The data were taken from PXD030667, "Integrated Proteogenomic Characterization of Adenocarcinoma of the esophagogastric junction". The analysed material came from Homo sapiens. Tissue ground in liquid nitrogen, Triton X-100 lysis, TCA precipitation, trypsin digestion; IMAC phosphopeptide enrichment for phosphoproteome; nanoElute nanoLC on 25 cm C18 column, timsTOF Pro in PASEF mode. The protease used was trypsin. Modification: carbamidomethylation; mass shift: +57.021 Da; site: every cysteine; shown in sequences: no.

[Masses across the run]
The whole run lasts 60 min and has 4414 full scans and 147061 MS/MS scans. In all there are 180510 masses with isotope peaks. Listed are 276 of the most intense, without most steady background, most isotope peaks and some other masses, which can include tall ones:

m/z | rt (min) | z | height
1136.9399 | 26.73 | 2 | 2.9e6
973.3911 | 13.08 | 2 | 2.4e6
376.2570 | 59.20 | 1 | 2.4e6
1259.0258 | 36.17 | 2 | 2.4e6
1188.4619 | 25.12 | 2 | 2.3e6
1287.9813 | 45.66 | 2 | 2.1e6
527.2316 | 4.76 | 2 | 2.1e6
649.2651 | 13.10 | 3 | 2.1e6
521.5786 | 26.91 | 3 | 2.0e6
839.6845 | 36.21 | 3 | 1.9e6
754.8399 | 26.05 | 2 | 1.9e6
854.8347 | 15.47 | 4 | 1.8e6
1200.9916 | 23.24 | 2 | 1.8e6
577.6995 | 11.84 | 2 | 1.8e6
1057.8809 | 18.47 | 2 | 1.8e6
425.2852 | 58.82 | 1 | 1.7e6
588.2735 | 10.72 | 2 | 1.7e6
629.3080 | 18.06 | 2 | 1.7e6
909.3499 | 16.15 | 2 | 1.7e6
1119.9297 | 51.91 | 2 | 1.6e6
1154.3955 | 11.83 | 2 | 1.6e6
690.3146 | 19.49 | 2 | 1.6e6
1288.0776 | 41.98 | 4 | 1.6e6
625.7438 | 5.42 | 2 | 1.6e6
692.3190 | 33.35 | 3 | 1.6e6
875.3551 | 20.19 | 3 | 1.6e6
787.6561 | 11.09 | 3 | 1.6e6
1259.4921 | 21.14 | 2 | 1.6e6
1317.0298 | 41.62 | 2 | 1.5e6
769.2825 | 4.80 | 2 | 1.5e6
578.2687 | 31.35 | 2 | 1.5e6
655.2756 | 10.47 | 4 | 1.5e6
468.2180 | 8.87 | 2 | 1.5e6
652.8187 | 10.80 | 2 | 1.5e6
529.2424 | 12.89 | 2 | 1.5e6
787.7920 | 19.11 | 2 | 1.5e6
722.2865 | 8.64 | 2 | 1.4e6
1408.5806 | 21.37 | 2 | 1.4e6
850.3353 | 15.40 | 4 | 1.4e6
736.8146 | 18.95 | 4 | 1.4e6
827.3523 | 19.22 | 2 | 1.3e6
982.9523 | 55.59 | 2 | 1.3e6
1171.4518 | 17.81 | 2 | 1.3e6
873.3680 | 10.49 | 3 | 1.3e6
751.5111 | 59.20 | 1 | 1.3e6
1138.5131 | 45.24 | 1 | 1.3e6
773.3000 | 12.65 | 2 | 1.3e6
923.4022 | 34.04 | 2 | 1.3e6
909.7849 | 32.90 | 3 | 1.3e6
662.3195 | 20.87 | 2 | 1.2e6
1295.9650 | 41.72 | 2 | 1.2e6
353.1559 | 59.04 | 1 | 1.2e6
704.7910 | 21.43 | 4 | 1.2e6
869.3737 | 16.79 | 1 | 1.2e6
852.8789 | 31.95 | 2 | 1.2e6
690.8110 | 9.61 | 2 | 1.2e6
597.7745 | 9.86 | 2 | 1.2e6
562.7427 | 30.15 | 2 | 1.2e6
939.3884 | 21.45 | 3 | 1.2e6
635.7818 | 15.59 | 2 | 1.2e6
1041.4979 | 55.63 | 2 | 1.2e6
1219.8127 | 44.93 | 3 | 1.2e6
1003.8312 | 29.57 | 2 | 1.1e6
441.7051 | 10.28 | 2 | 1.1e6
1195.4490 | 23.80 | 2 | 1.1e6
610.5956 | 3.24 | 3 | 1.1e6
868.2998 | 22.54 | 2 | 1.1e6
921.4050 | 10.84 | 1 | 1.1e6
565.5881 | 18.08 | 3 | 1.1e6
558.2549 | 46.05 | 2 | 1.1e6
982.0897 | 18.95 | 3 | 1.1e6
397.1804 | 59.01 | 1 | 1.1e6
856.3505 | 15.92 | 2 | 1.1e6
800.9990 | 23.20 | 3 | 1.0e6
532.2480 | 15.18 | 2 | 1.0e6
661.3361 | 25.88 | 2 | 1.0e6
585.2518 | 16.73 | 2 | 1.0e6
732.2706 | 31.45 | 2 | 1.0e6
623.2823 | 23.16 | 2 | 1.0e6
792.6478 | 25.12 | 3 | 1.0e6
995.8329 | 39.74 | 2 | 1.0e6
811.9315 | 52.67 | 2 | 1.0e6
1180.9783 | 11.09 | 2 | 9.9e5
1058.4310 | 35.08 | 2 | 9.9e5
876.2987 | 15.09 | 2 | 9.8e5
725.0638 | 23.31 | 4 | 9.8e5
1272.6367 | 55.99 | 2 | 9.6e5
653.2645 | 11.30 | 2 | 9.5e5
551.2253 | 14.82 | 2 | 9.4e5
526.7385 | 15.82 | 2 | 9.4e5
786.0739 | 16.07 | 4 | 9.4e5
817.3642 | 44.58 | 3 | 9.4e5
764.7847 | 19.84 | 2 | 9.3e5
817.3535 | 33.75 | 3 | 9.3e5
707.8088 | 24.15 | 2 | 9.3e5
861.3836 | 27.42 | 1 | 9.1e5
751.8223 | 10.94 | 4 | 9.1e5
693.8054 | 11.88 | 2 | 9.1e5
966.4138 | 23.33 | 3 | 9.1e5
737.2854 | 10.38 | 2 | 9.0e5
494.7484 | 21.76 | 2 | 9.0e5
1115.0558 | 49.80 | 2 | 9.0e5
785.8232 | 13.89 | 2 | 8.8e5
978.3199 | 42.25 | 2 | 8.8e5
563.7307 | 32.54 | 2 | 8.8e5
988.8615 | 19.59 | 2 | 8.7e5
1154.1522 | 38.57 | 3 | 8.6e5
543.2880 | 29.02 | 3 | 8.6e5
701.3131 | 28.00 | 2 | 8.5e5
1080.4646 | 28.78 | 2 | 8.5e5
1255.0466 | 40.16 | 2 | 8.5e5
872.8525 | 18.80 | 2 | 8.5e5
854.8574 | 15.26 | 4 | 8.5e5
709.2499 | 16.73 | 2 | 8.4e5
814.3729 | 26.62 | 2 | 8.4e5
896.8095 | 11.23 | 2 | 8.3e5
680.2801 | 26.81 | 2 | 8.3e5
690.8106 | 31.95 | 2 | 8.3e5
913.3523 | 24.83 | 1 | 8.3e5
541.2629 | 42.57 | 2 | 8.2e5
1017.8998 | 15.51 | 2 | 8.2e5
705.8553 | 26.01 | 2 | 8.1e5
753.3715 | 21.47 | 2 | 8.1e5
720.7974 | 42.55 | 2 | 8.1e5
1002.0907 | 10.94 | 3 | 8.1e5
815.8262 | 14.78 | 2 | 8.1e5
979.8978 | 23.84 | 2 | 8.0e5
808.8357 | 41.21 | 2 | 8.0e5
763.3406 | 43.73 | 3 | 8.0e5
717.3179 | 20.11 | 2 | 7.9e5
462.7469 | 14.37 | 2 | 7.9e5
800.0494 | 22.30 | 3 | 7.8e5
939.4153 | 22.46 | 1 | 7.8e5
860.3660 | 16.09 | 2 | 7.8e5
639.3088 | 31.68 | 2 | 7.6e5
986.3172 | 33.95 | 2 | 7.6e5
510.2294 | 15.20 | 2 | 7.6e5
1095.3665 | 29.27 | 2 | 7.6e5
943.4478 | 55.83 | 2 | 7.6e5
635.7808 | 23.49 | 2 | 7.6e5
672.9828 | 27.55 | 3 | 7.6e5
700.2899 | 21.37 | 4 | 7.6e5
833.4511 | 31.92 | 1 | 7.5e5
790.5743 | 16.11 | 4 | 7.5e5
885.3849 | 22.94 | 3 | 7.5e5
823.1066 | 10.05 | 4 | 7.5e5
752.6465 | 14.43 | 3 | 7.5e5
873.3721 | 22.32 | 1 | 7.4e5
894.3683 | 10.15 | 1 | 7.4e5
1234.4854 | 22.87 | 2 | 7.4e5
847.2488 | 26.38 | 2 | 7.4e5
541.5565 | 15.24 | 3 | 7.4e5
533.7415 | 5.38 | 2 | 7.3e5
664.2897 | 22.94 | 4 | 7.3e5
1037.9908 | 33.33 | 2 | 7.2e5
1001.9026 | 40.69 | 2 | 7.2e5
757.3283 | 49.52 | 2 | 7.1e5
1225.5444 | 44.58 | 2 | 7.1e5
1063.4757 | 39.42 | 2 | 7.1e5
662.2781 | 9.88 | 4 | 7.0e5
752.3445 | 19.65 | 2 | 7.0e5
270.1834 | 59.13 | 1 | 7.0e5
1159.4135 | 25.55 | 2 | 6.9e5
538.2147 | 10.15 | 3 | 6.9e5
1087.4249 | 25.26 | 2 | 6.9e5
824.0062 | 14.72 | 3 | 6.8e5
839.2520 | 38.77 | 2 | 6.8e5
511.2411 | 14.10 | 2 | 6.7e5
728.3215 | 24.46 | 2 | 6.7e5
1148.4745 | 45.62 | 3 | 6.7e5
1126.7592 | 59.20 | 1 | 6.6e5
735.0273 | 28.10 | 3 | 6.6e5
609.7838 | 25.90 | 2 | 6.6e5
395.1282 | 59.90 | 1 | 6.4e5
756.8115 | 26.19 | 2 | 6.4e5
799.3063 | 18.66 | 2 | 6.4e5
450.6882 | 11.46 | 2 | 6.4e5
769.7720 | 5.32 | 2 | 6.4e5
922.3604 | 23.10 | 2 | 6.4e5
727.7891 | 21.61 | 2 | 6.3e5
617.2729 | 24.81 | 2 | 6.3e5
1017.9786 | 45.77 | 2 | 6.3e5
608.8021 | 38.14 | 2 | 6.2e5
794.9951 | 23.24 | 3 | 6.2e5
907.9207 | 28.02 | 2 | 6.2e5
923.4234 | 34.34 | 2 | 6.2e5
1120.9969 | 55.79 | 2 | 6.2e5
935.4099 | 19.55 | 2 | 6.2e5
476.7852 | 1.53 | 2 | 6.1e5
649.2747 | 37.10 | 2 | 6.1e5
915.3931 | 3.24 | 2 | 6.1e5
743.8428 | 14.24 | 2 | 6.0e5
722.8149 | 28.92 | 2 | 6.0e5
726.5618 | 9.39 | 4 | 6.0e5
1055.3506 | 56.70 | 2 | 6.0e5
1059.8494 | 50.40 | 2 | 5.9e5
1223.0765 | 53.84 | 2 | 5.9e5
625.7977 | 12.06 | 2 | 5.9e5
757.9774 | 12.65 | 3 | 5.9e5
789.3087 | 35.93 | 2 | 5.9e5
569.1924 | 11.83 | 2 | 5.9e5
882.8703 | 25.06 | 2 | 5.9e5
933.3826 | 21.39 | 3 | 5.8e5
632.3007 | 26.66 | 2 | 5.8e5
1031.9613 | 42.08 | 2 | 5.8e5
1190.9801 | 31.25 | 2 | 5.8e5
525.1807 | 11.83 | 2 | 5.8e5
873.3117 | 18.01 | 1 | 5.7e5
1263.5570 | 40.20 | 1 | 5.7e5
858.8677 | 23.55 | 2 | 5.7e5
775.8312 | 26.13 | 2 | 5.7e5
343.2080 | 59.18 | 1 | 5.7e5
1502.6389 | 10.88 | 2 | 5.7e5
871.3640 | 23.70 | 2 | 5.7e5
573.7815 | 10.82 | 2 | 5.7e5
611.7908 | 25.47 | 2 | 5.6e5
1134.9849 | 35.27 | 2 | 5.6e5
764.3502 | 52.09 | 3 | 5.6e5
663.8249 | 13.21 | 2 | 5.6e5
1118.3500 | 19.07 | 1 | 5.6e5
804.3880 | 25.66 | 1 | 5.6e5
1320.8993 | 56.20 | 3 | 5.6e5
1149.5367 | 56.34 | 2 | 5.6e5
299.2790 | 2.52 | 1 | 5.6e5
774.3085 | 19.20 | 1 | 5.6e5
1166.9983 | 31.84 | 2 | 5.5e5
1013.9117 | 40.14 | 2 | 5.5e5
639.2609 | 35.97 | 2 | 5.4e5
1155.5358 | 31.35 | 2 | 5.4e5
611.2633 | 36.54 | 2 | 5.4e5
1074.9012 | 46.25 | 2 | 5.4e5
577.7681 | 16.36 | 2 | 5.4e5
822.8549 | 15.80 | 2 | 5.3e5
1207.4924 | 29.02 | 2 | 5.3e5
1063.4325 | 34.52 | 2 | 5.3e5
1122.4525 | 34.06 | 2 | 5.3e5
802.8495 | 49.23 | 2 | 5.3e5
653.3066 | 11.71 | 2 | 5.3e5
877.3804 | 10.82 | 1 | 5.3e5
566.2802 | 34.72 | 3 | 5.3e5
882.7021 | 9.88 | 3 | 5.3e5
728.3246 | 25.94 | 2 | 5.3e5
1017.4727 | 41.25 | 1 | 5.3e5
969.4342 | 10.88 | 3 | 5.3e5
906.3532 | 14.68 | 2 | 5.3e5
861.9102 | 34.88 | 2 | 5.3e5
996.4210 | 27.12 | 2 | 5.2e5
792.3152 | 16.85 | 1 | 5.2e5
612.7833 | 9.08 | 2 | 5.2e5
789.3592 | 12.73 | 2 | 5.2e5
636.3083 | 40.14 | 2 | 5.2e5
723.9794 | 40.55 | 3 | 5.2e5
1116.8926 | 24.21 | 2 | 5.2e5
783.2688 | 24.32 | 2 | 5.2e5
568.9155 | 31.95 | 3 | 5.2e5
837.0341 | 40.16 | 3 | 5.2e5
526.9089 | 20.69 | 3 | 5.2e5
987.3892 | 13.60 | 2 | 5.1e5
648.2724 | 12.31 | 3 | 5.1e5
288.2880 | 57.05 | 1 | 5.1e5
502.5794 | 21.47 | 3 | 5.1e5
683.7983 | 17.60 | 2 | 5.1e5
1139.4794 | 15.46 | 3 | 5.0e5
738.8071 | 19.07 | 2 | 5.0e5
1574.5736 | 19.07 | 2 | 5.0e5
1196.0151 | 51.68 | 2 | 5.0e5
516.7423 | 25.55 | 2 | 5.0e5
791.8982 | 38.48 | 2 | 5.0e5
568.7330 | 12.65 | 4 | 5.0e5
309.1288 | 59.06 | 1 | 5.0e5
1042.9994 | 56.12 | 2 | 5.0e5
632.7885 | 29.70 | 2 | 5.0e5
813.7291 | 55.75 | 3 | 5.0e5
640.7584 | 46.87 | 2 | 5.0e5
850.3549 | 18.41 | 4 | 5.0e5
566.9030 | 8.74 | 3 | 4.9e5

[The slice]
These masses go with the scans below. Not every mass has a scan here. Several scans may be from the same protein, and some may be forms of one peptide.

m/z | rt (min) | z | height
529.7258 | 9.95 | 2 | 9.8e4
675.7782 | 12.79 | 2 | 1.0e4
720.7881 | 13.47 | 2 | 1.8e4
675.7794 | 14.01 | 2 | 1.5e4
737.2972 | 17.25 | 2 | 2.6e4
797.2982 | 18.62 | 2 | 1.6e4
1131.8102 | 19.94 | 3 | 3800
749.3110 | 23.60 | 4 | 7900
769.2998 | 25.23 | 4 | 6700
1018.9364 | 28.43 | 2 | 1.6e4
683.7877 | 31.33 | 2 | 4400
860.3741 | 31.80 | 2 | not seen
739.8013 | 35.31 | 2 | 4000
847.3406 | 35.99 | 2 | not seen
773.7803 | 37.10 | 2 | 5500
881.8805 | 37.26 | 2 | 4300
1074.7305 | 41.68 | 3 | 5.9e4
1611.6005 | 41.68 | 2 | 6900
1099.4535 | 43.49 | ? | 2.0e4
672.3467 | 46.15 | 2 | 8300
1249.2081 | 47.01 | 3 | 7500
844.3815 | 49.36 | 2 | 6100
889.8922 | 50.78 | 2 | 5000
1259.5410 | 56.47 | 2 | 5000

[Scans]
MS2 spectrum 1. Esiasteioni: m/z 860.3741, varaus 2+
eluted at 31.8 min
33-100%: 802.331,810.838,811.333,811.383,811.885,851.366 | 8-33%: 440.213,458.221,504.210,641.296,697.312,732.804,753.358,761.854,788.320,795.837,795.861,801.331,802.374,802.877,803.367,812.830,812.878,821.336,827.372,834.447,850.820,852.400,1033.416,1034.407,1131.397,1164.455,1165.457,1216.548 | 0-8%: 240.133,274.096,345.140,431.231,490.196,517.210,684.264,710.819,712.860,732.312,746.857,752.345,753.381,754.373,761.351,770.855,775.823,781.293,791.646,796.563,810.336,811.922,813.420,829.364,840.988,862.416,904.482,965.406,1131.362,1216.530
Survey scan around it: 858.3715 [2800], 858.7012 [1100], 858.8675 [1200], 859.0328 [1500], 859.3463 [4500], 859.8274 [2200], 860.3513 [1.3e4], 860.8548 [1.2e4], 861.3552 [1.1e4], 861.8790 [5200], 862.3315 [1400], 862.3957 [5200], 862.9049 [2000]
Fragment ions: 240.13: b2-H2O, 504.21: b4, 746.86: y13-H3PO4++, 788.32: b7-H3PO4, 795.86: y13++, 811.38: precursor-H3PO4++, 811.89: precursor-H3PO4++ 13C, 834.45: y7, 851.37: precursor-H2O++, 1216.53: y10
Potential peptides:
* EKDMSQS(ph)PTSNFIR | possible, 45%
* EKDMS(ph)QSPTSNFIR | unlikely, 15%
* another sequence or form | possible, 40%
Positional isomers that this scan does not fully resolve.

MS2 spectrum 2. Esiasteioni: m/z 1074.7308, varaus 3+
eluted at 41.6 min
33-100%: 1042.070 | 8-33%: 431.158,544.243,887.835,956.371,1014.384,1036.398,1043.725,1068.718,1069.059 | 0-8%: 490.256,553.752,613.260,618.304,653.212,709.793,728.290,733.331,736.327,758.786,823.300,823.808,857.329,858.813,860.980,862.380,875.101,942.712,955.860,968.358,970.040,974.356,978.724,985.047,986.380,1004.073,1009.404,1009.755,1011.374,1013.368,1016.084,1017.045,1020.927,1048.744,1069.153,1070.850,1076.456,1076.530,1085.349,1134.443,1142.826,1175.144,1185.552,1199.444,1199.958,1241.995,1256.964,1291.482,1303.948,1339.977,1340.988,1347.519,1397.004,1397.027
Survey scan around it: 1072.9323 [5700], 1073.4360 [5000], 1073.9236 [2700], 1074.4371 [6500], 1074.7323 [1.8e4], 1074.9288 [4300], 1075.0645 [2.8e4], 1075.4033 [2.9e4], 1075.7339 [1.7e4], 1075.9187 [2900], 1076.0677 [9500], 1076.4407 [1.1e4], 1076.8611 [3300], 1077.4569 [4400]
Fragment ions: 431.16: b3, 490.26: y4, 544.24: b4, 613.26: b5-H3PO4, 618.30: y5, 709.79: y12-H3PO4++, 728.29: b6-H3PO4, 733.33: y6, 758.79: y12++, 823.30: y13++, 823.81: y13++ 13C, 857.33: b7-H3PO4, 858.81: y14++, 862.38: y7, 955.86: y16++, 986.38: b8-H3PO4, 1013.37: y17++, 1017.05: y25+++, 1020.93: y18-H3PO4++, 1042.07: precursor-H3PO4+++, 1068.72: precursor-H2O+++, 1069.06: precursor-NH3+++, 1134.44: y19++, 1339.98: y22++, 1347.52: y23-H3PO4++
Potential peptides:
* (ac)-MEQLS(ph)DEEIDHGAEEDS(ph)DKEDQDLDK | confident, 99%

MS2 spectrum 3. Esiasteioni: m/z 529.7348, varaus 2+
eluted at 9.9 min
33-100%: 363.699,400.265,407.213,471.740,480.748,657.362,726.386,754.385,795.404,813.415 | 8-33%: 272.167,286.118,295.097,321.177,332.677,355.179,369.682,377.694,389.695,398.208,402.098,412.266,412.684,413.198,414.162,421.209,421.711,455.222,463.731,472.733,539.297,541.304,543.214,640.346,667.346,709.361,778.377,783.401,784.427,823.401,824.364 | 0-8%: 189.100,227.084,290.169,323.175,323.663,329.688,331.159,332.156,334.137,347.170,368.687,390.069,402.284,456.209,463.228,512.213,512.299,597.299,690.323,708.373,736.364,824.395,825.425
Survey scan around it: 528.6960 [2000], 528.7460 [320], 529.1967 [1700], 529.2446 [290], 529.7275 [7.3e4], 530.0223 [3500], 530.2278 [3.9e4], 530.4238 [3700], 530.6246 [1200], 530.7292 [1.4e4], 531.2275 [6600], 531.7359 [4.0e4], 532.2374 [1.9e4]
Fragment ions: 272.17: y2, 363.70: y6-H3PO4++, 400.27: y3, 402.10: b3, 407.21: y7-H3PO4++, 412.68: y6++, 480.75: precursor-H3PO4++, 640.35: y5-NH3, 657.36: y5, 726.39: y6-H3PO4, 813.42: y7-H3PO4, 824.36: y6
Potential peptides:
* FSS(ph)QEKPR | confident, 99%

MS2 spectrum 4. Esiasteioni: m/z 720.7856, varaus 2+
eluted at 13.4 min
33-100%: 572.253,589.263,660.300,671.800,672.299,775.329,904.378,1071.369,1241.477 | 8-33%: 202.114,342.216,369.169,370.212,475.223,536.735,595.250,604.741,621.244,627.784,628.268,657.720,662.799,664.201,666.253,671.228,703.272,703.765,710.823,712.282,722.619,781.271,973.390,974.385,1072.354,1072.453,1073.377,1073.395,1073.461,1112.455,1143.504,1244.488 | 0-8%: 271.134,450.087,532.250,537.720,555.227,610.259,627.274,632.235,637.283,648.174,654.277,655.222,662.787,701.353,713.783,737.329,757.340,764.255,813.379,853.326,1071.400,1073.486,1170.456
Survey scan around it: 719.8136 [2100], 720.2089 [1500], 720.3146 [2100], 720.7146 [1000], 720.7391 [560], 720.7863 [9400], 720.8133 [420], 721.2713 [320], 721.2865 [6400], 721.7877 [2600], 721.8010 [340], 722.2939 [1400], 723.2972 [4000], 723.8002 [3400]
Fragment ions: 342.22: a4, 370.21: b4, 475.22: y4, 532.25: y5, 536.74: y11-H3PO4++, 572.25: y6-NH3, 589.26: y6, 621.24: y12++, 660.30: y7, 666.25: b6, 671.80: precursor-H3PO4++, 672.30: precursor-H3PO4++ 13C, 712.28: precursor-NH3++, 764.26: b7-NH3, 775.33: y8, 781.27: b7, 904.38: y9, 973.39: y10-H3PO4, 974.39: y10-H3PO4 13C, 1071.37: y10, 1072.45: y11-H3PO4, 1073.46: y11-H3PO4 13C, 1143.50: y12-H3PO4, 1170.46: y11, 1241.48: y12
Potential peptides:
* AQAVS(ph)EDAGGNEGR | confident, 99%

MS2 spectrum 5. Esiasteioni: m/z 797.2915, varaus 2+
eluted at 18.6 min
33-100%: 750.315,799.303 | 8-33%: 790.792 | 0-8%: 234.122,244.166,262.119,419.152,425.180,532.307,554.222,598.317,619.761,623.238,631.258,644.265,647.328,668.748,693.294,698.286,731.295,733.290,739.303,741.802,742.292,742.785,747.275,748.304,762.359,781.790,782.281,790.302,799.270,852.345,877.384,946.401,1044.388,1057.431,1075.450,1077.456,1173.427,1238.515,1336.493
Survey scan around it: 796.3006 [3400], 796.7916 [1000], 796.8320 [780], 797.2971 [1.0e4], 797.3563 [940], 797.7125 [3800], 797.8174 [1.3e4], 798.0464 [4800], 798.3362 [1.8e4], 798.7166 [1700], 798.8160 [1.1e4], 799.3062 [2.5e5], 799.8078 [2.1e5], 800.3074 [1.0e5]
Fragment ions: 244.17: y2, 419.15: b4-H3PO4, 598.32: y5, 631.26: y12-H3PO4++, 644.27: b7-H3PO4, 731.30: b8-H3PO4, 748.30: precursor-H3PO4++, 852.35: y7, 1077.46: y10
Potential peptides:
* YADS(ph)PGASS(ph)PEQPK | probable, 85%
* another sequence or form | unlikely, 15%

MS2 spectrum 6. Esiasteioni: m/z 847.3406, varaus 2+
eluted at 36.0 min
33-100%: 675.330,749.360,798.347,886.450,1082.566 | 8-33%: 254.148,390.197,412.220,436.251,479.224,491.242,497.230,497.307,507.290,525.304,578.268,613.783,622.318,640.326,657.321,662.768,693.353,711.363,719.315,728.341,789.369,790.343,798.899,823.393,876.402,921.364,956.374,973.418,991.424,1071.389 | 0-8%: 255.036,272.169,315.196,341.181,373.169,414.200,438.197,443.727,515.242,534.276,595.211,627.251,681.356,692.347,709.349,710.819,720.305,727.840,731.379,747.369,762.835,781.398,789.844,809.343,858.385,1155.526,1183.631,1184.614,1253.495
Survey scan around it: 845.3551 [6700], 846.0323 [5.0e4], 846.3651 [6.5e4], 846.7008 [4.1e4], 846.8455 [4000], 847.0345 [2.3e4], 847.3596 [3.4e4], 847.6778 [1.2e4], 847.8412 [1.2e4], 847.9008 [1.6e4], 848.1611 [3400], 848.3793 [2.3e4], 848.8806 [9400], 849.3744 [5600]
Fragment ions: 254.15: b3-H2O, 373.17: y3-NH3, 390.20: y3, 412.22: b5-H3PO4, 491.24: y4, 525.30: b6-H3PO4, 578.27: y5, 627.25: y11-H3PO4++, 640.33: b7-H3PO4, 657.32: y6-H2O, 662.77: y12-H3PO4++, 675.33: y6, 719.32: y13-H3PO4++, 720.31: b7-H2O, 762.84: y14-H3PO4++, 789.37: y7, 798.35: precursor-H3PO4++, 858.39: y8-H3PO4, 921.36: b9-H3PO4, 956.37: y8, 973.42: y9-H3PO4, 1071.39: y9, 1253.50: y11-H3PO4
Potential peptides:
* ASLAS(ph)LDS(ph)NPSTNEK | confident, 99%

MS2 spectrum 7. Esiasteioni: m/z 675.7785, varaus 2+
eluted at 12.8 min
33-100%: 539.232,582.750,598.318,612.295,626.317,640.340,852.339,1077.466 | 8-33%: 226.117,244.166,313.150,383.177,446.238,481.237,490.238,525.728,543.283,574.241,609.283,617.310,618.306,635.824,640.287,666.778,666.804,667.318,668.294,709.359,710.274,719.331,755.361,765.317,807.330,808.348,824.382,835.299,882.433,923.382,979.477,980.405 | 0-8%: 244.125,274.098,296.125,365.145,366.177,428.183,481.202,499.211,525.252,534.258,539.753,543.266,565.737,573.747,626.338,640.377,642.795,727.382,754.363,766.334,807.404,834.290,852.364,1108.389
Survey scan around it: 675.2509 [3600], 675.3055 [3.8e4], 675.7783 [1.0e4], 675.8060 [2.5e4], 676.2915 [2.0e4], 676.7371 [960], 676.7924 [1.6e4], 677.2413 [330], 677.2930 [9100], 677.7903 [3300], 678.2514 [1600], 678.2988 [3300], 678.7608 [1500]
Relative to scan 5, the neutral mass is about 243.03 Da lighter. Shared peaks include that scan's y2, y5, y7 and y10.
Fragment ions: 226.12: int. QP, 244.17: y2, 274.10: b3, 313.15: int. SPGA, 428.18: b5, 481.20: b6-H2O, 490.24: y10-H3PO4++, 499.21: b6, 539.23: y10++, 573.75: y11-H2O++, 574.24: y11-NH3++, 582.75: y11++, 598.32: y5, 666.78: precursor-H2O++, 754.36: y7-H3PO4, 765.32: y6, 852.34: y7, 882.43: y9-H3PO4, 923.38: y8, 979.48: y10-H3PO4, 980.41: y9, 1077.47: y10
Potential peptides:
* ADSPGASS(ph)PEQPK | confident, 98%

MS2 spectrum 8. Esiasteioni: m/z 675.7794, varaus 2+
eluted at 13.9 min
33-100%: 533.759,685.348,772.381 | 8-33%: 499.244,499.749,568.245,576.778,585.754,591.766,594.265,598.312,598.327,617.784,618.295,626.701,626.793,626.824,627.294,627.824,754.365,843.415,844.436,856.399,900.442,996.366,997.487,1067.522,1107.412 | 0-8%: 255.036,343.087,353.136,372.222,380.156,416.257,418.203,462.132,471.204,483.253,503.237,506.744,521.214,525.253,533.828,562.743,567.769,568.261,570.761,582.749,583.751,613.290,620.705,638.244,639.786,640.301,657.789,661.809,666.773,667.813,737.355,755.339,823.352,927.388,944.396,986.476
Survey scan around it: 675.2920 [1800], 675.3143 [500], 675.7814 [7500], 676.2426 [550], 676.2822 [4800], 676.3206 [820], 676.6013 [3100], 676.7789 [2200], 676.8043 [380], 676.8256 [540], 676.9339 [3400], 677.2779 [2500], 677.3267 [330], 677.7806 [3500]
Fragment ions: 372.22: y3, 483.25: y4-H2O, 499.24: y10++, 533.76: y11-H3PO4++, 568.25: b7-H3PO4, 582.75: y11++, 598.33: y5, 626.79: precursor-H3PO4++, 627.29: precursor-H3PO4++ 13C, 666.77: precursor-H2O++, 685.35: y6, 754.37: y7-H2O, 772.38: y7, 843.42: y8, 900.44: y9, 997.49: y10, 1107.41: b11
Potential peptides:
* ADS(ph)PGASSPEQPK | confident, 99%

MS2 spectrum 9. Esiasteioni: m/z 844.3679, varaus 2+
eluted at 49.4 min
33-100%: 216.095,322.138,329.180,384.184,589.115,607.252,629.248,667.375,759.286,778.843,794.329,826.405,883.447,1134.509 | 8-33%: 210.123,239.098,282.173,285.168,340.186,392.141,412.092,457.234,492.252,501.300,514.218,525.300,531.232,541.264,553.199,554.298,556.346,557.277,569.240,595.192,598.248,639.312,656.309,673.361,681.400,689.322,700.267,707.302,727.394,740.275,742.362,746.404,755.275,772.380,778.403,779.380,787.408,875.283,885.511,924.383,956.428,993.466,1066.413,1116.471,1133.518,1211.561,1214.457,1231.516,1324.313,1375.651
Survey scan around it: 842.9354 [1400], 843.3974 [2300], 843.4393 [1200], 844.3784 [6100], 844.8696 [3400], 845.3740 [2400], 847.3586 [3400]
Fragment ions: 216.10: b2, 329.18: b3, 340.19: int. PLE, 392.14: y3-NH3, 457.23: b4, 554.30: b5, 667.38: b6, 707.30: y6-H3PO4, 778.40: b7-H2O, 779.38: b7-NH3, 794.33: y7-H3PO4, 875.28: y7-NH3, 883.45: b8, 1133.52: y10-H3PO4, 1214.46: y10-NH3
Potential peptides:
* TNLQPLESTQS(ph)QDF | likely, 65%
* TNLQPLEST(ph)QSQDF | unlikely, 30%
Positional isomers that this scan does not fully resolve.

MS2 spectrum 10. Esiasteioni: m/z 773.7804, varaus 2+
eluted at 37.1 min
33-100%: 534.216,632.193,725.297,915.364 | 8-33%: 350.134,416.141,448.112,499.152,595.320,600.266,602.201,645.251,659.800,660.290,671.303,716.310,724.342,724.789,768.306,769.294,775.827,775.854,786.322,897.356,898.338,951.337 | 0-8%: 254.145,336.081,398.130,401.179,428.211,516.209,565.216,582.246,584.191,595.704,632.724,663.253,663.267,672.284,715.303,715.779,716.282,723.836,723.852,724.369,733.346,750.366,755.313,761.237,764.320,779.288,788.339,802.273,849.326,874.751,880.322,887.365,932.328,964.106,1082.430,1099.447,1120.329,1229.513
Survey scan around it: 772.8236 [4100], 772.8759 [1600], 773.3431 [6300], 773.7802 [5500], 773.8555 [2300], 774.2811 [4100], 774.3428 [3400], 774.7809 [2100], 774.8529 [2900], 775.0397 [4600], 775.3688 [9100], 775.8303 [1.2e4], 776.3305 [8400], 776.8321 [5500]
Fragment ions: 350.13: y3-H3PO4, 416.14: int. ENGD, 428.21: b4, 448.11: y3, 534.22: y5-H3PO4, 582.25: b6-H2O, 632.19: y5, 663.25: y6-H3PO4, 671.30: b7, 724.79: precursor-H3PO4++, 725.30: precursor-H3PO4++ 13C, 761.24: y6, 768.31: b8-H2O, 769.29: b8-NH3, 786.32: b8, 849.33: y8-H3PO4, 887.37: a9, 897.36: b9-H2O, 898.34: b9-NH3, 915.36: b9, 1082.43: b11-NH3, 1099.45: b11
Potential peptides:
* ALENGDADEPSFS(ph)D | probable, 90%

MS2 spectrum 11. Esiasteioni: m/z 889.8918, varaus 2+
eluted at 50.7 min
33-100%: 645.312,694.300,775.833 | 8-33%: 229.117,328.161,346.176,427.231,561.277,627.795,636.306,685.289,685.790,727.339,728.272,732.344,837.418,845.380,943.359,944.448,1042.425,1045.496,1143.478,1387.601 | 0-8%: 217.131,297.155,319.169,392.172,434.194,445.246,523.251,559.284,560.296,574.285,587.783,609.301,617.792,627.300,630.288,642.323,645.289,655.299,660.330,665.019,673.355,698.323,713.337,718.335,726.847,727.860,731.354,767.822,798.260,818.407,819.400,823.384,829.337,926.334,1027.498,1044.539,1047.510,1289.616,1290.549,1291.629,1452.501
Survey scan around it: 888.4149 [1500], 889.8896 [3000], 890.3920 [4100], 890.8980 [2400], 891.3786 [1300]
Fragment ions: 229.12: b2, 319.17: y3, 346.18: int. PFT, 445.25: int. PFTV, 523.25: y10-H3PO4++, 559.28: int. PFTVN, 561.28: y5, 630.29: y6-H3PO4, 636.31: b5, 645.31: y12-H3PO4++, 660.33: int. PFTVNT, 685.29: y12-H2O++, 685.79: y12-NH3++, 694.30: y12++, 726.85: y13-H3PO4++, 728.27: y6, 731.35: y7-H3PO4, 775.83: y13++, 818.41: b7-H2O, 823.38: y14-H2O++, 845.38: y8-H3PO4, 926.33: y8-NH3, 943.36: y8, 944.45: y9-H3PO4, 1042.43: y9, 1045.50: y10-H3PO4, 1143.48: y10, 1289.62: y12-H3PO4, 1290.55: y11, 1387.60: y12
Potential peptides:
* DLYPFTVNTS(ph)NQGSR | probable, 95%

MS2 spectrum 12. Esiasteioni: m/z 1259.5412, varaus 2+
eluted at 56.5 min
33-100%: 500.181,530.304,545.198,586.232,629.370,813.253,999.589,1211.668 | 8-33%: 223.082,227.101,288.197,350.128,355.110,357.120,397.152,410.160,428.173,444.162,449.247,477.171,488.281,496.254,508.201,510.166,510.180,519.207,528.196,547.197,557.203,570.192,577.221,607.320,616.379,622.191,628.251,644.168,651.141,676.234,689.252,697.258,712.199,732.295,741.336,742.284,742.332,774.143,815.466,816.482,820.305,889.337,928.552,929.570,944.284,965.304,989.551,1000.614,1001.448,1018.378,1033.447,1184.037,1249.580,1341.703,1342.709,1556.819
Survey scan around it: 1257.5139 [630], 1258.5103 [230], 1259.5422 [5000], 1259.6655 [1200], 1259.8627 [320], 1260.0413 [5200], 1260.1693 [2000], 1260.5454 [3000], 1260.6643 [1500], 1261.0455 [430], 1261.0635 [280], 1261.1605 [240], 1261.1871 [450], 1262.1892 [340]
Fragment ions: 357.12: b3-H3PO4, 530.30: y4, 545.20: b5-H3PO4, 629.37: y5, 712.20: b6-H2O, 815.47: y7, 928.55: y8, 944.28: b8-H2O, 999.59: y9, 1211.67: y11
Potential peptides:
* (ac)-MNS(ph)STSTMSEEPDALSVVNQLR | unlikely, 35%
* (ac)-MNSS(ph)TSTMSEEPDALSVVNQLR | unlikely, 30%
* (ac)-MNSST(ph)STMSEEPDALSVVNQLR | unlikely, 10%
* (ac)-MNSSTS(ph)TMSEEPDALSVVNQLR | unlikely, 5%
* another sequence or form | unlikely, 20%
Positional isomers that this scan does not fully resolve.

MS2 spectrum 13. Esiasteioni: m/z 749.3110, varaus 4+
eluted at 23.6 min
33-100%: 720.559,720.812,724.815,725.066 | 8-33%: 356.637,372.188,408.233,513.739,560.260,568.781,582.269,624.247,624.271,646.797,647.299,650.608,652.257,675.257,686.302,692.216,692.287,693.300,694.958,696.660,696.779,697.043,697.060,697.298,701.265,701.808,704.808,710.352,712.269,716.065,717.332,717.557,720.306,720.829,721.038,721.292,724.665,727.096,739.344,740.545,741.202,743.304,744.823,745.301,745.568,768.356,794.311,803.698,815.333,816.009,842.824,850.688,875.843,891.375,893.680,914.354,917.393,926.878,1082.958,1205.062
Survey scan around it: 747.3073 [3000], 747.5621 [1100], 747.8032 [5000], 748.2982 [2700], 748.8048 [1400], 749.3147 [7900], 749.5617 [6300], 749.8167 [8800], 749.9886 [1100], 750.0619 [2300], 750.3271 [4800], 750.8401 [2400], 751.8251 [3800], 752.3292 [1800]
Fragment ions: 356.64: y6++, 513.74: b9++, 582.27: b10++, 646.80: b11++, 647.30: b11++ 13C, 692.29: y12-H2O++, 696.78: y24++++, 712.27: y6, 721.04: y25++++, 721.29: y25++++ 13C, 724.82: precursor-H3PO4++++, 725.07: precursor-H3PO4++++ 13C, 744.82: precursor-H2O++++, 794.31: y14++, 842.82: y15-H2O++, 914.35: y8, 1082.96: b19-NH3++
Potential peptides:
* LPSHSFEIDHEDADKDEDTTSHS(ph)SSK | unlikely, 15%
* LPSHSFEIDHEDADKDEDTTS(ph)HSSSK | unlikely, 15%
* LPSHSFEIDHEDADKDEDTTSHSS(ph)SK | unlikely, 15%
* LPSHSFEIDHEDADKDEDTTSHSSS(ph)K | unlikely, 15%
* another sequence or form | possible, 40%
Positional isomers that this scan does not fully resolve.

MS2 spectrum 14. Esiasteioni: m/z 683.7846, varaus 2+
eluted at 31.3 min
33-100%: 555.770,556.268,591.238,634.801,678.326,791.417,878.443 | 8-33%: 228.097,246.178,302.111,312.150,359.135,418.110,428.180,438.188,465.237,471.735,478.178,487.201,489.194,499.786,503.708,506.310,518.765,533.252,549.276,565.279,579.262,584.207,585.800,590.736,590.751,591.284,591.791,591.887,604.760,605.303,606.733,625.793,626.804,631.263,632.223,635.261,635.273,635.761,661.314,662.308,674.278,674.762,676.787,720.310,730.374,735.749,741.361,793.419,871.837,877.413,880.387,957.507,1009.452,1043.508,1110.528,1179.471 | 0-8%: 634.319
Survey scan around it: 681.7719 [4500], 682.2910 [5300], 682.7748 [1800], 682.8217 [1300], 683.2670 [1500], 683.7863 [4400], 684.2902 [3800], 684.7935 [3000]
Fragment ions: 228.10: b3-H3PO4, 246.18: y2, 555.77: y10-H3PO4++, 556.27: y10-H3PO4++ 13C, 591.28: b6-H3PO4, 604.76: y10++, 631.26: y11-H2O++, 634.80: precursor-H3PO4++, 661.31: y6-NH3, 678.33: y6, 720.31: b7-H3PO4, 791.42: y7, 878.44: y8, 1110.53: y10-H3PO4
Potential peptides:
* SAS(ph)YSLESTDVK | confident, 98%

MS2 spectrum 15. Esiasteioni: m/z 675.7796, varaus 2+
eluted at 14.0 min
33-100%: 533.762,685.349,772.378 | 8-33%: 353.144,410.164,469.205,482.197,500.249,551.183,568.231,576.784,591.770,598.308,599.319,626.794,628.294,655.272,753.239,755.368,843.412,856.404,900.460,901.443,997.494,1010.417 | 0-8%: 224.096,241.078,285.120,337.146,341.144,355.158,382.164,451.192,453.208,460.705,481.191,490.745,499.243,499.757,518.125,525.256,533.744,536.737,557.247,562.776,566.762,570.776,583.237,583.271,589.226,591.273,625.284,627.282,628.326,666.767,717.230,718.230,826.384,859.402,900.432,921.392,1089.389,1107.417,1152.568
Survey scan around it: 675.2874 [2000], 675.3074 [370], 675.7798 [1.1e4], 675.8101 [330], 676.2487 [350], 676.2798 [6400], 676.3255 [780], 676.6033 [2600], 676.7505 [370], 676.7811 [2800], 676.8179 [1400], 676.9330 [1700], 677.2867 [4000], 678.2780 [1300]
The same precursor as scan 8 and at about the same time. Recurring here: that scan's b11, y6, y7, y8, y9, y10 and y10++.
Fragment ions: 337.15: int. PEQ-H2O, 353.14: b4-H3PO4, 355.16: int. PEQ, 410.16: b5-H3PO4, 481.19: b6-H3PO4, 490.75: y10-NH3++, 499.24: y10++, 533.76: y11-H3PO4++, 568.23: b7-H3PO4, 591.27: y12-H3PO4++, 591.77: y12-H3PO4++ 13C, 598.31: y5, 626.79: precursor-H3PO4++, 655.27: b8-H3PO4, 666.77: precursor-H2O++, 685.35: y6, 753.24: b8, 755.37: y7-NH3, 772.38: y7, 826.38: y8-NH3, 843.41: y8, 900.43: y9, 997.49: y10, 1089.39: b11-H2O, 1107.42: b11
Potential peptides:
* ADS(ph)PGASSPEQPK | confident, 99%

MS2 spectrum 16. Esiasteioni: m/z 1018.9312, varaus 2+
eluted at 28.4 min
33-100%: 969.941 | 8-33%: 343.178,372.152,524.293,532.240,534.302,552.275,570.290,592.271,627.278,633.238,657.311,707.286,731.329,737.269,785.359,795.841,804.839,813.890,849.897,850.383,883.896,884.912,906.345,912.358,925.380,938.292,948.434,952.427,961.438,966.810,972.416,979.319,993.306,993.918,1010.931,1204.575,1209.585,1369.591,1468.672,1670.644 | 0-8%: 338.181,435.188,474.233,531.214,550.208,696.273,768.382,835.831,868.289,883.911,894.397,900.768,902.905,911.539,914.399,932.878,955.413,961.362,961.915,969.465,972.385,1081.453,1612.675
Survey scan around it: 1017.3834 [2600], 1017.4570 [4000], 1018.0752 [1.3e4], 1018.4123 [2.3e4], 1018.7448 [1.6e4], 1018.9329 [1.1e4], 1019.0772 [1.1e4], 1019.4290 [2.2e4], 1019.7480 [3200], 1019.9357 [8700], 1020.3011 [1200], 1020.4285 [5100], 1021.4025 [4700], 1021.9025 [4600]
Fragment ions: 338.18: int. HSI, 531.21: y5, 570.29: b7-H3PO4, 627.28: y6-NH3, 657.31: b8-H3PO4, 731.33: y7, 785.36: y15++, 850.38: y8-H2O, 883.90: y18-H3PO4++, 932.88: y18++, 969.94: precursor-H3PO4++, 972.42: b11-H3PO4, 1369.59: y13, 1468.67: y14
Potential peptides:
* TAS(ph)AGTVSDAEVHSISNSSH | likely, 75%
* T(ph)ASAGTVSDAEVHSISNSSH | unlikely, 10%
* another sequence or form | unlikely, 15%
Positional isomers that this scan does not fully resolve.

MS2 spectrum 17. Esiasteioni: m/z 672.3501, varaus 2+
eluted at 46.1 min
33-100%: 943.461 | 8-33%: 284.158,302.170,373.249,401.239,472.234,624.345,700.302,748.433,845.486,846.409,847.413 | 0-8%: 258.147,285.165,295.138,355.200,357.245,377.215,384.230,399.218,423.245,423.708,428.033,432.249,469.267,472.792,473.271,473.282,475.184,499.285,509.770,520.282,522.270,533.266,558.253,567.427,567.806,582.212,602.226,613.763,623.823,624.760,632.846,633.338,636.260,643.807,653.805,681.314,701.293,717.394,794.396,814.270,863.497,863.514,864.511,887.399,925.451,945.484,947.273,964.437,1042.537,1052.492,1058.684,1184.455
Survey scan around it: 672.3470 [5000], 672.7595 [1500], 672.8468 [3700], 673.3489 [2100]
Fragment ions: 284.16: b3-H2O, 302.17: b3, 355.20: y3-NH3, 401.24: b4, 423.25: y8-H3PO4++, 423.71: y7++, 472.23: y8++, 700.30: int. PPLS(ph)PQ, 748.43: y7-H3PO4, 845.49: y8-H3PO4, 846.41: y7, 925.45: y8-H2O, 943.46: y8, 1042.54: y9
Potential peptides:
* TSLVPPLS(ph)PQPK | likely, 75%
* another sequence or form | unlikely, 25%

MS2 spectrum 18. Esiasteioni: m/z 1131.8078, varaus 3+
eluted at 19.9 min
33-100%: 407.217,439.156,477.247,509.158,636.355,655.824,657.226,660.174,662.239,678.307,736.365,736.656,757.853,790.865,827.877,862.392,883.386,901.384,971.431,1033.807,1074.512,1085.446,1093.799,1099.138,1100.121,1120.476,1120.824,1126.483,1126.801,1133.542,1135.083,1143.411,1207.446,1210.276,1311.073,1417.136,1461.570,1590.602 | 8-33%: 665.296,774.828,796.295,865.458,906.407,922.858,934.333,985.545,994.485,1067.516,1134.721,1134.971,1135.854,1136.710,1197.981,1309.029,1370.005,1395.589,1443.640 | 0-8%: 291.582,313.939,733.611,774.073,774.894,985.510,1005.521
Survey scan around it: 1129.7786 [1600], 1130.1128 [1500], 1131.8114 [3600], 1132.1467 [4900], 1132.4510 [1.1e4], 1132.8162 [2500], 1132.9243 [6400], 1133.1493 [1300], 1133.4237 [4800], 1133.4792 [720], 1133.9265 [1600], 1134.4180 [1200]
Fragment ions: 636.36: y6, 655.82: y13++, 660.17: b7, 865.46: y8, 901.38: b10-H3PO4, 1067.52: y10, 1099.14: precursor-H3PO4+++, 1311.07: y25++
Potential peptides:
* S(ph)GSSSSSIPESQSNHSNQSDSGVSDTQPAGHVR | unlikely, 30%
* SGSSS(ph)SSIPESQSNHSNQSDSGVSDTQPAGHVR | unlikely, 5%
* SGSS(ph)SSSIPESQSNHSNQSDSGVSDTQPAGHVR | unlikely, 5%
* SGS(ph)SSSSIPESQSNHSNQSDSGVSDTQPAGHVR | unlikely, 5%
* another sequence or form | possible, 55%
Positional isomers that this scan does not fully resolve.

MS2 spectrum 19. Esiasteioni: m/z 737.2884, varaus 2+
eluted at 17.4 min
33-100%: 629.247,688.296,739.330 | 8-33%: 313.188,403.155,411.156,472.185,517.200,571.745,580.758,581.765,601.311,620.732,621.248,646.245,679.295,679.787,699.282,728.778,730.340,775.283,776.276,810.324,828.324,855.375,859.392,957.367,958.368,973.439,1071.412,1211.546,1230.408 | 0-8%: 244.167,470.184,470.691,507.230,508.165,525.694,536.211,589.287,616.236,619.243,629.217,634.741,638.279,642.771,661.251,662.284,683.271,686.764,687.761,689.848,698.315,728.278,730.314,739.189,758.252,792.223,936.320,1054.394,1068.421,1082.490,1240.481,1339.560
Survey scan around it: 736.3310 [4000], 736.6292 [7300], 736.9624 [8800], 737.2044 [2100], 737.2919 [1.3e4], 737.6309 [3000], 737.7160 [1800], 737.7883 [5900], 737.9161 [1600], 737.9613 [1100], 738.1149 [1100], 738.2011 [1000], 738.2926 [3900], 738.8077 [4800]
Fragment ions: 244.17: y2, 313.19: y3-H3PO4, 403.16: b3, 411.16: y3, 470.18: y7-H2O++, 517.20: b4, 536.21: y8++, 601.31: y5-H3PO4, 620.73: y9-NH3++, 629.22: b5-NH3, 629.25: y9++, 646.25: b5, 686.76: y10++, 688.30: precursor-H3PO4++, 699.28: y5, 728.28: precursor-H2O++, 728.78: precursor-NH3++, 730.34: y6-H3PO4, 758.25: b6-NH3, 775.28: b6, 810.32: y6-H2O, 828.32: y6, 859.39: y7-H3PO4, 957.37: y7, 958.37: y7 13C, 973.44: y8-H3PO4, 1054.39: y8-NH3, 1071.41: y8, 1230.41: b9, 1240.48: y9-NH3
Potential peptides:
* TDWNEECKS(ph)PK | confident, 99%

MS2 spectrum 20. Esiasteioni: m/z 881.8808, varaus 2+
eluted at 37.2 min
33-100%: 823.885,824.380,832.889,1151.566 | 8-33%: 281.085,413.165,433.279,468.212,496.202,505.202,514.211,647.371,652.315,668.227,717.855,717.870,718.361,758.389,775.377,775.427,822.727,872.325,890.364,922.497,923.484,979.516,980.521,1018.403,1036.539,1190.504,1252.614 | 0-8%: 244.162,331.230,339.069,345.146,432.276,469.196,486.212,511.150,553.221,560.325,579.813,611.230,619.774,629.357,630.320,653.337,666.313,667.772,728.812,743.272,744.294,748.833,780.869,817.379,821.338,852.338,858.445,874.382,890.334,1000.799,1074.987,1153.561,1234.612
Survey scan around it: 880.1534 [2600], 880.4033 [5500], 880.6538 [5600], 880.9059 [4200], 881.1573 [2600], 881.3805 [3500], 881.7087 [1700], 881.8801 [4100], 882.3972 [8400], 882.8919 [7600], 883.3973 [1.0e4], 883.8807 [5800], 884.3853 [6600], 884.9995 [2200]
Fragment ions: 331.23: y3, 413.17: b4-H3PO4, 432.28: y4, 514.21: b5-H3PO4, 629.36: y6-H2O, 647.37: y6, 717.87: y14-H3PO4++, 775.38: y15-H3PO4++, 775.43: y7, 832.89: precursor-H3PO4++, 922.50: y8, 979.52: y9, 1018.40: b10-H3PO4, 1036.54: y10, 1151.57: y11, 1234.61: y12-H2O, 1252.61: y12
Potential peptides:
* DDLS(ph)TN(deam)GGFQSQTAIK | probable, 90%

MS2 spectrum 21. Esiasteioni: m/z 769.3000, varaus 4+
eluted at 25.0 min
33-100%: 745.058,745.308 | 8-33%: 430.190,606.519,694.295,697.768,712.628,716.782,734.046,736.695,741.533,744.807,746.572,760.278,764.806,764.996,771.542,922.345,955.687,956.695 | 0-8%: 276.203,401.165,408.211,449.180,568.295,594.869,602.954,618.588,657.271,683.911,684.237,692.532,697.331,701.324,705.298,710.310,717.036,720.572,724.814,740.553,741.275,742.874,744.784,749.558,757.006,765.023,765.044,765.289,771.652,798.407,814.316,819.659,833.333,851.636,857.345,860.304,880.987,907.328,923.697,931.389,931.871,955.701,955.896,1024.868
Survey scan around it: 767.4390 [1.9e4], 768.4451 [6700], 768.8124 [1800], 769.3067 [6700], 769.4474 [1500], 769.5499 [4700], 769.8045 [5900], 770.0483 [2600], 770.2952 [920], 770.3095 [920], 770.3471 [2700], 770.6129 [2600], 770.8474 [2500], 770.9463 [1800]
Fragment ions: 408.21: y4, 594.87: y15+++, 694.30: b18+++, 741.28: y12++, 744.81: precursor-H3PO4++++, 745.06: precursor-H3PO4++++ 13C, 745.31: precursor-H3PO4++++ 13C2, 764.81: precursor-H2O++++, 765.04: precursor-NH3++++, 765.29: precursor-NH3++++ 13C, 851.64: y21+++, 907.33: y16-H3PO4++, 1024.87: y17++
Potential peptides:
* LPSHSFEIDHEDADKDEDTT(ph)S(ph)HSSSK | unlikely, 15%
* LPSHSFEIDHEDADKDEDT(ph)TS(ph)HSSSK | unlikely, 10%
* LPSHSFEIDHEDADKDEDT(ph)T(ph)SHSSSK | unlikely, 5%
* LPS(ph)HS(ph)FEIDHEDADKDEDTTSHSSSK | unlikely, 5%
* another sequence or form | likely, 65%
Positional isomers that this scan does not fully resolve.

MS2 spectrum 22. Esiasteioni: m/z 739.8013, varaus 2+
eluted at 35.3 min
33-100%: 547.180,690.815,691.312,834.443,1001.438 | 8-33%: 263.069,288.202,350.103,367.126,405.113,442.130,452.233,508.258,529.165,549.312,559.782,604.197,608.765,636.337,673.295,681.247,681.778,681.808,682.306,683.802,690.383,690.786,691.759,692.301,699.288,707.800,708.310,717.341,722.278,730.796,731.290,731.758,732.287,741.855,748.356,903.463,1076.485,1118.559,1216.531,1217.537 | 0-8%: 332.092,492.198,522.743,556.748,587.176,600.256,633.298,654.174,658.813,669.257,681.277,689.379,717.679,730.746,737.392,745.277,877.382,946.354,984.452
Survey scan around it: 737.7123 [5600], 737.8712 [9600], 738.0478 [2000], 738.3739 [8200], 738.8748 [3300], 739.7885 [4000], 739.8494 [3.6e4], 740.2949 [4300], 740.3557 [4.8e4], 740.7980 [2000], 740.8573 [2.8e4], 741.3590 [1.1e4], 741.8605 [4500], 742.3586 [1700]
Fragment ions: 263.07: b2, 288.20: y2, 332.09: b3-H2O, 350.10: b3, 452.23: y8-H3PO4++, 547.18: b5-H3PO4, 549.31: y4, 556.75: y9-NH3++, 559.78: y10-H3PO4++, 600.26: y10-NH3++, 608.77: y10++, 633.30: y11-H3PO4++, 636.34: y5, 690.82: precursor-H3PO4++, 691.31: precursor-H3PO4++ 13C, 707.80: precursor-CH4SO++, 730.80: precursor-H2O++, 731.29: precursor-NH3++, 737.39: y6, 745.28: b7-H3PO4, 834.44: y7, 903.46: y8-H3PO4, 946.35: b9-H3PO4, 1001.44: y8, 1118.56: y10-H3PO4, 1216.53: y10, 1217.54: y10 13C
Potential peptides:
* DM(ox)SQS(ph)PTSNFIR | confident, 99%

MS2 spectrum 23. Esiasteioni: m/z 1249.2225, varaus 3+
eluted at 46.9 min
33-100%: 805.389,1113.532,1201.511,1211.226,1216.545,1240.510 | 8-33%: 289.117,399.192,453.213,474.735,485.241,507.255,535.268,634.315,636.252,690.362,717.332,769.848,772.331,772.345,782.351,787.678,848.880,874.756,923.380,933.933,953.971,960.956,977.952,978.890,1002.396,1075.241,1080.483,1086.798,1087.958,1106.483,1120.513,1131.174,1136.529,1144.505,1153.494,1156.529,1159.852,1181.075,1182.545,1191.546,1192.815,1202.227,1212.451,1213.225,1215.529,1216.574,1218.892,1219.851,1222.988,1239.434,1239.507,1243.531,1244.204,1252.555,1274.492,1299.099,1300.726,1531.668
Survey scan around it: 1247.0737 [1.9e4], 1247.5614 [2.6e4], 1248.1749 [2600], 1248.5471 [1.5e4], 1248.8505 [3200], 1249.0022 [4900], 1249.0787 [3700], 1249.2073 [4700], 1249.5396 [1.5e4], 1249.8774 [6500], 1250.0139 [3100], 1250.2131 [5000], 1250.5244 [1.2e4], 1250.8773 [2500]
Fragment ions: 690.36: y6, 772.35: b9-H3PO4, 805.39: y7, 848.88: b18-H3PO4++, 1087.96: b22-H2O++, 1153.49: b23++, 1216.55: precursor-H3PO4+++, 1243.53: precursor-NH3+++, 1252.56: y12
Potential peptides:
* T(ph)ASAGTVSDAEVHSISNSSHSSITSAASSMDSLDIDK | unlikely, 15%
* TAS(ph)AGTVSDAEVHSISNSSHSSITSAASSMDSLDIDK | unlikely, 10%
* TASAGTVS(ph)DAEVHSISNSSHSSITSAASSMDSLDIDK | unlikely, 10%
* TASAGT(ph)VSDAEVHSISNSSHSSITSAASSMDSLDIDK | unlikely, 5%
* another sequence or form | possible, 60%
Positional isomers that this scan does not fully resolve.

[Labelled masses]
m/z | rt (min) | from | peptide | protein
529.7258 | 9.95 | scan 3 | FSS(ph)QEKPR | a variant or close relative of DOCK10
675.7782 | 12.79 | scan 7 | ADSPGASS(ph)PEQPK | ELF1
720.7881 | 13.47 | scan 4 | AQAVS(ph)EDAGGNEGR | EIF3B
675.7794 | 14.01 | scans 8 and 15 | ADS(ph)PGASSPEQPK | ELF1
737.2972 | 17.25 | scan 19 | TDWNEECKS(ph)PK | GAREM1
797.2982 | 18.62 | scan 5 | YADS(ph)PGASS(ph)PEQPK | ELF1
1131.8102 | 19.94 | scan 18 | S(ph)GSSSSSIPESQSNHSNQSDSGVSDTQPAGHVR (only a guess) | RAPH1, if the peptide is right
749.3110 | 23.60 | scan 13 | LPSHSFEIDHEDADKDEDTTSHS(ph)SSK (only a guess) | DOCK10, if the peptide is right
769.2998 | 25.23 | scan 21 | LPSHSFEIDHEDADKDEDTT(ph)S(ph)HSSSK (only a guess) | DOCK10, if the peptide is right
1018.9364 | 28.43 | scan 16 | TAS(ph)AGTVSDAEVHSISNSSH (site uncertain) | RAPH1
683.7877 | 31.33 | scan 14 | SAS(ph)YSLESTDVK | GAREM1
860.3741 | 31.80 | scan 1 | EKDMSQS(ph)PTSNFIR (only a guess) | DOCK10, if the peptide is right
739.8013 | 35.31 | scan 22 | DM(ox)SQS(ph)PTSNFIR | DOCK10
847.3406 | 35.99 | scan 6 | ASLAS(ph)LDS(ph)NPSTNEK | DOCK10
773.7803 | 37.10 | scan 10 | ALENGDADEPSFS(ph)D | EIF3B
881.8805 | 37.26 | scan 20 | DDLS(ph)TN(deam)GGFQSQTAIK | DOCK10
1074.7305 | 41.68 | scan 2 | (ac)-MEQLS(ph)DEEIDHGAEEDS(ph)DKEDQDLDK | RAPH1
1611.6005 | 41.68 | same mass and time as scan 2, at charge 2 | (ac)-MEQLS(ph)DEEIDHGAEEDS(ph)DKEDQDLDK | RAPH1
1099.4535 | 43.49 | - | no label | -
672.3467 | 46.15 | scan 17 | TSLVPPLS(ph)PQPK (uncertain) | RAPH1, if the peptide is right
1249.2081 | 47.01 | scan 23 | T(ph)ASAGTVSDAEVHSISNSSHSSITSAASSMDSLDIDK (only a guess) | RAPH1, if the peptide is right
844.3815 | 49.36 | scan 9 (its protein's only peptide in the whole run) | TNLQPLESTQS(ph)QDF (site uncertain) | GINS2 (rests on one peptide)
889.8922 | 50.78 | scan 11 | DLYPFTVNTS(ph)NQGSR | DOCK10
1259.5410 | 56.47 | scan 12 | (ac)-MNS(ph)STSTMSEEPDALSVVNQLR (only a guess) | ARMC1, if the peptide is right

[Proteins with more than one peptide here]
- Scans 2 and 16: 2 peptides of Ras-associated and pleckstrin homology domains-containing protein 1 (RAPH1, Q70E73). These scans cover residues 1-26 and 190-209 of its 1250 residues. Scans 17, 18 and 23 may belong here too.
- Scans 3, 6, 11, 20 and 22: 5 peptides of Dedicator of cytokinesis protein 10 (DOCK10, Q96BY6) or of its close relatives. Scans 1, 13 and 21 may belong here too.
- Scans 4 and 10: 2 peptides of Eukaryotic translation initiation factor 3 subunit B (EIF3B, P55884). These scans cover residues 121-134 and 142-155 of its 814 residues.
- Scans 5, 7, 8 and 15: 2 peptides of ETS-related transcription factor Elf-1 (ELF1, P32519). These scans cover residues 160-173 of its 619 residues.
- Scans 14 and 19: 2 peptides of GRB2-associated and regulator of MAPK protein 1 (GAREM1, Q9H706). These scans cover residues 348-358 and 698-709 of its 876 residues.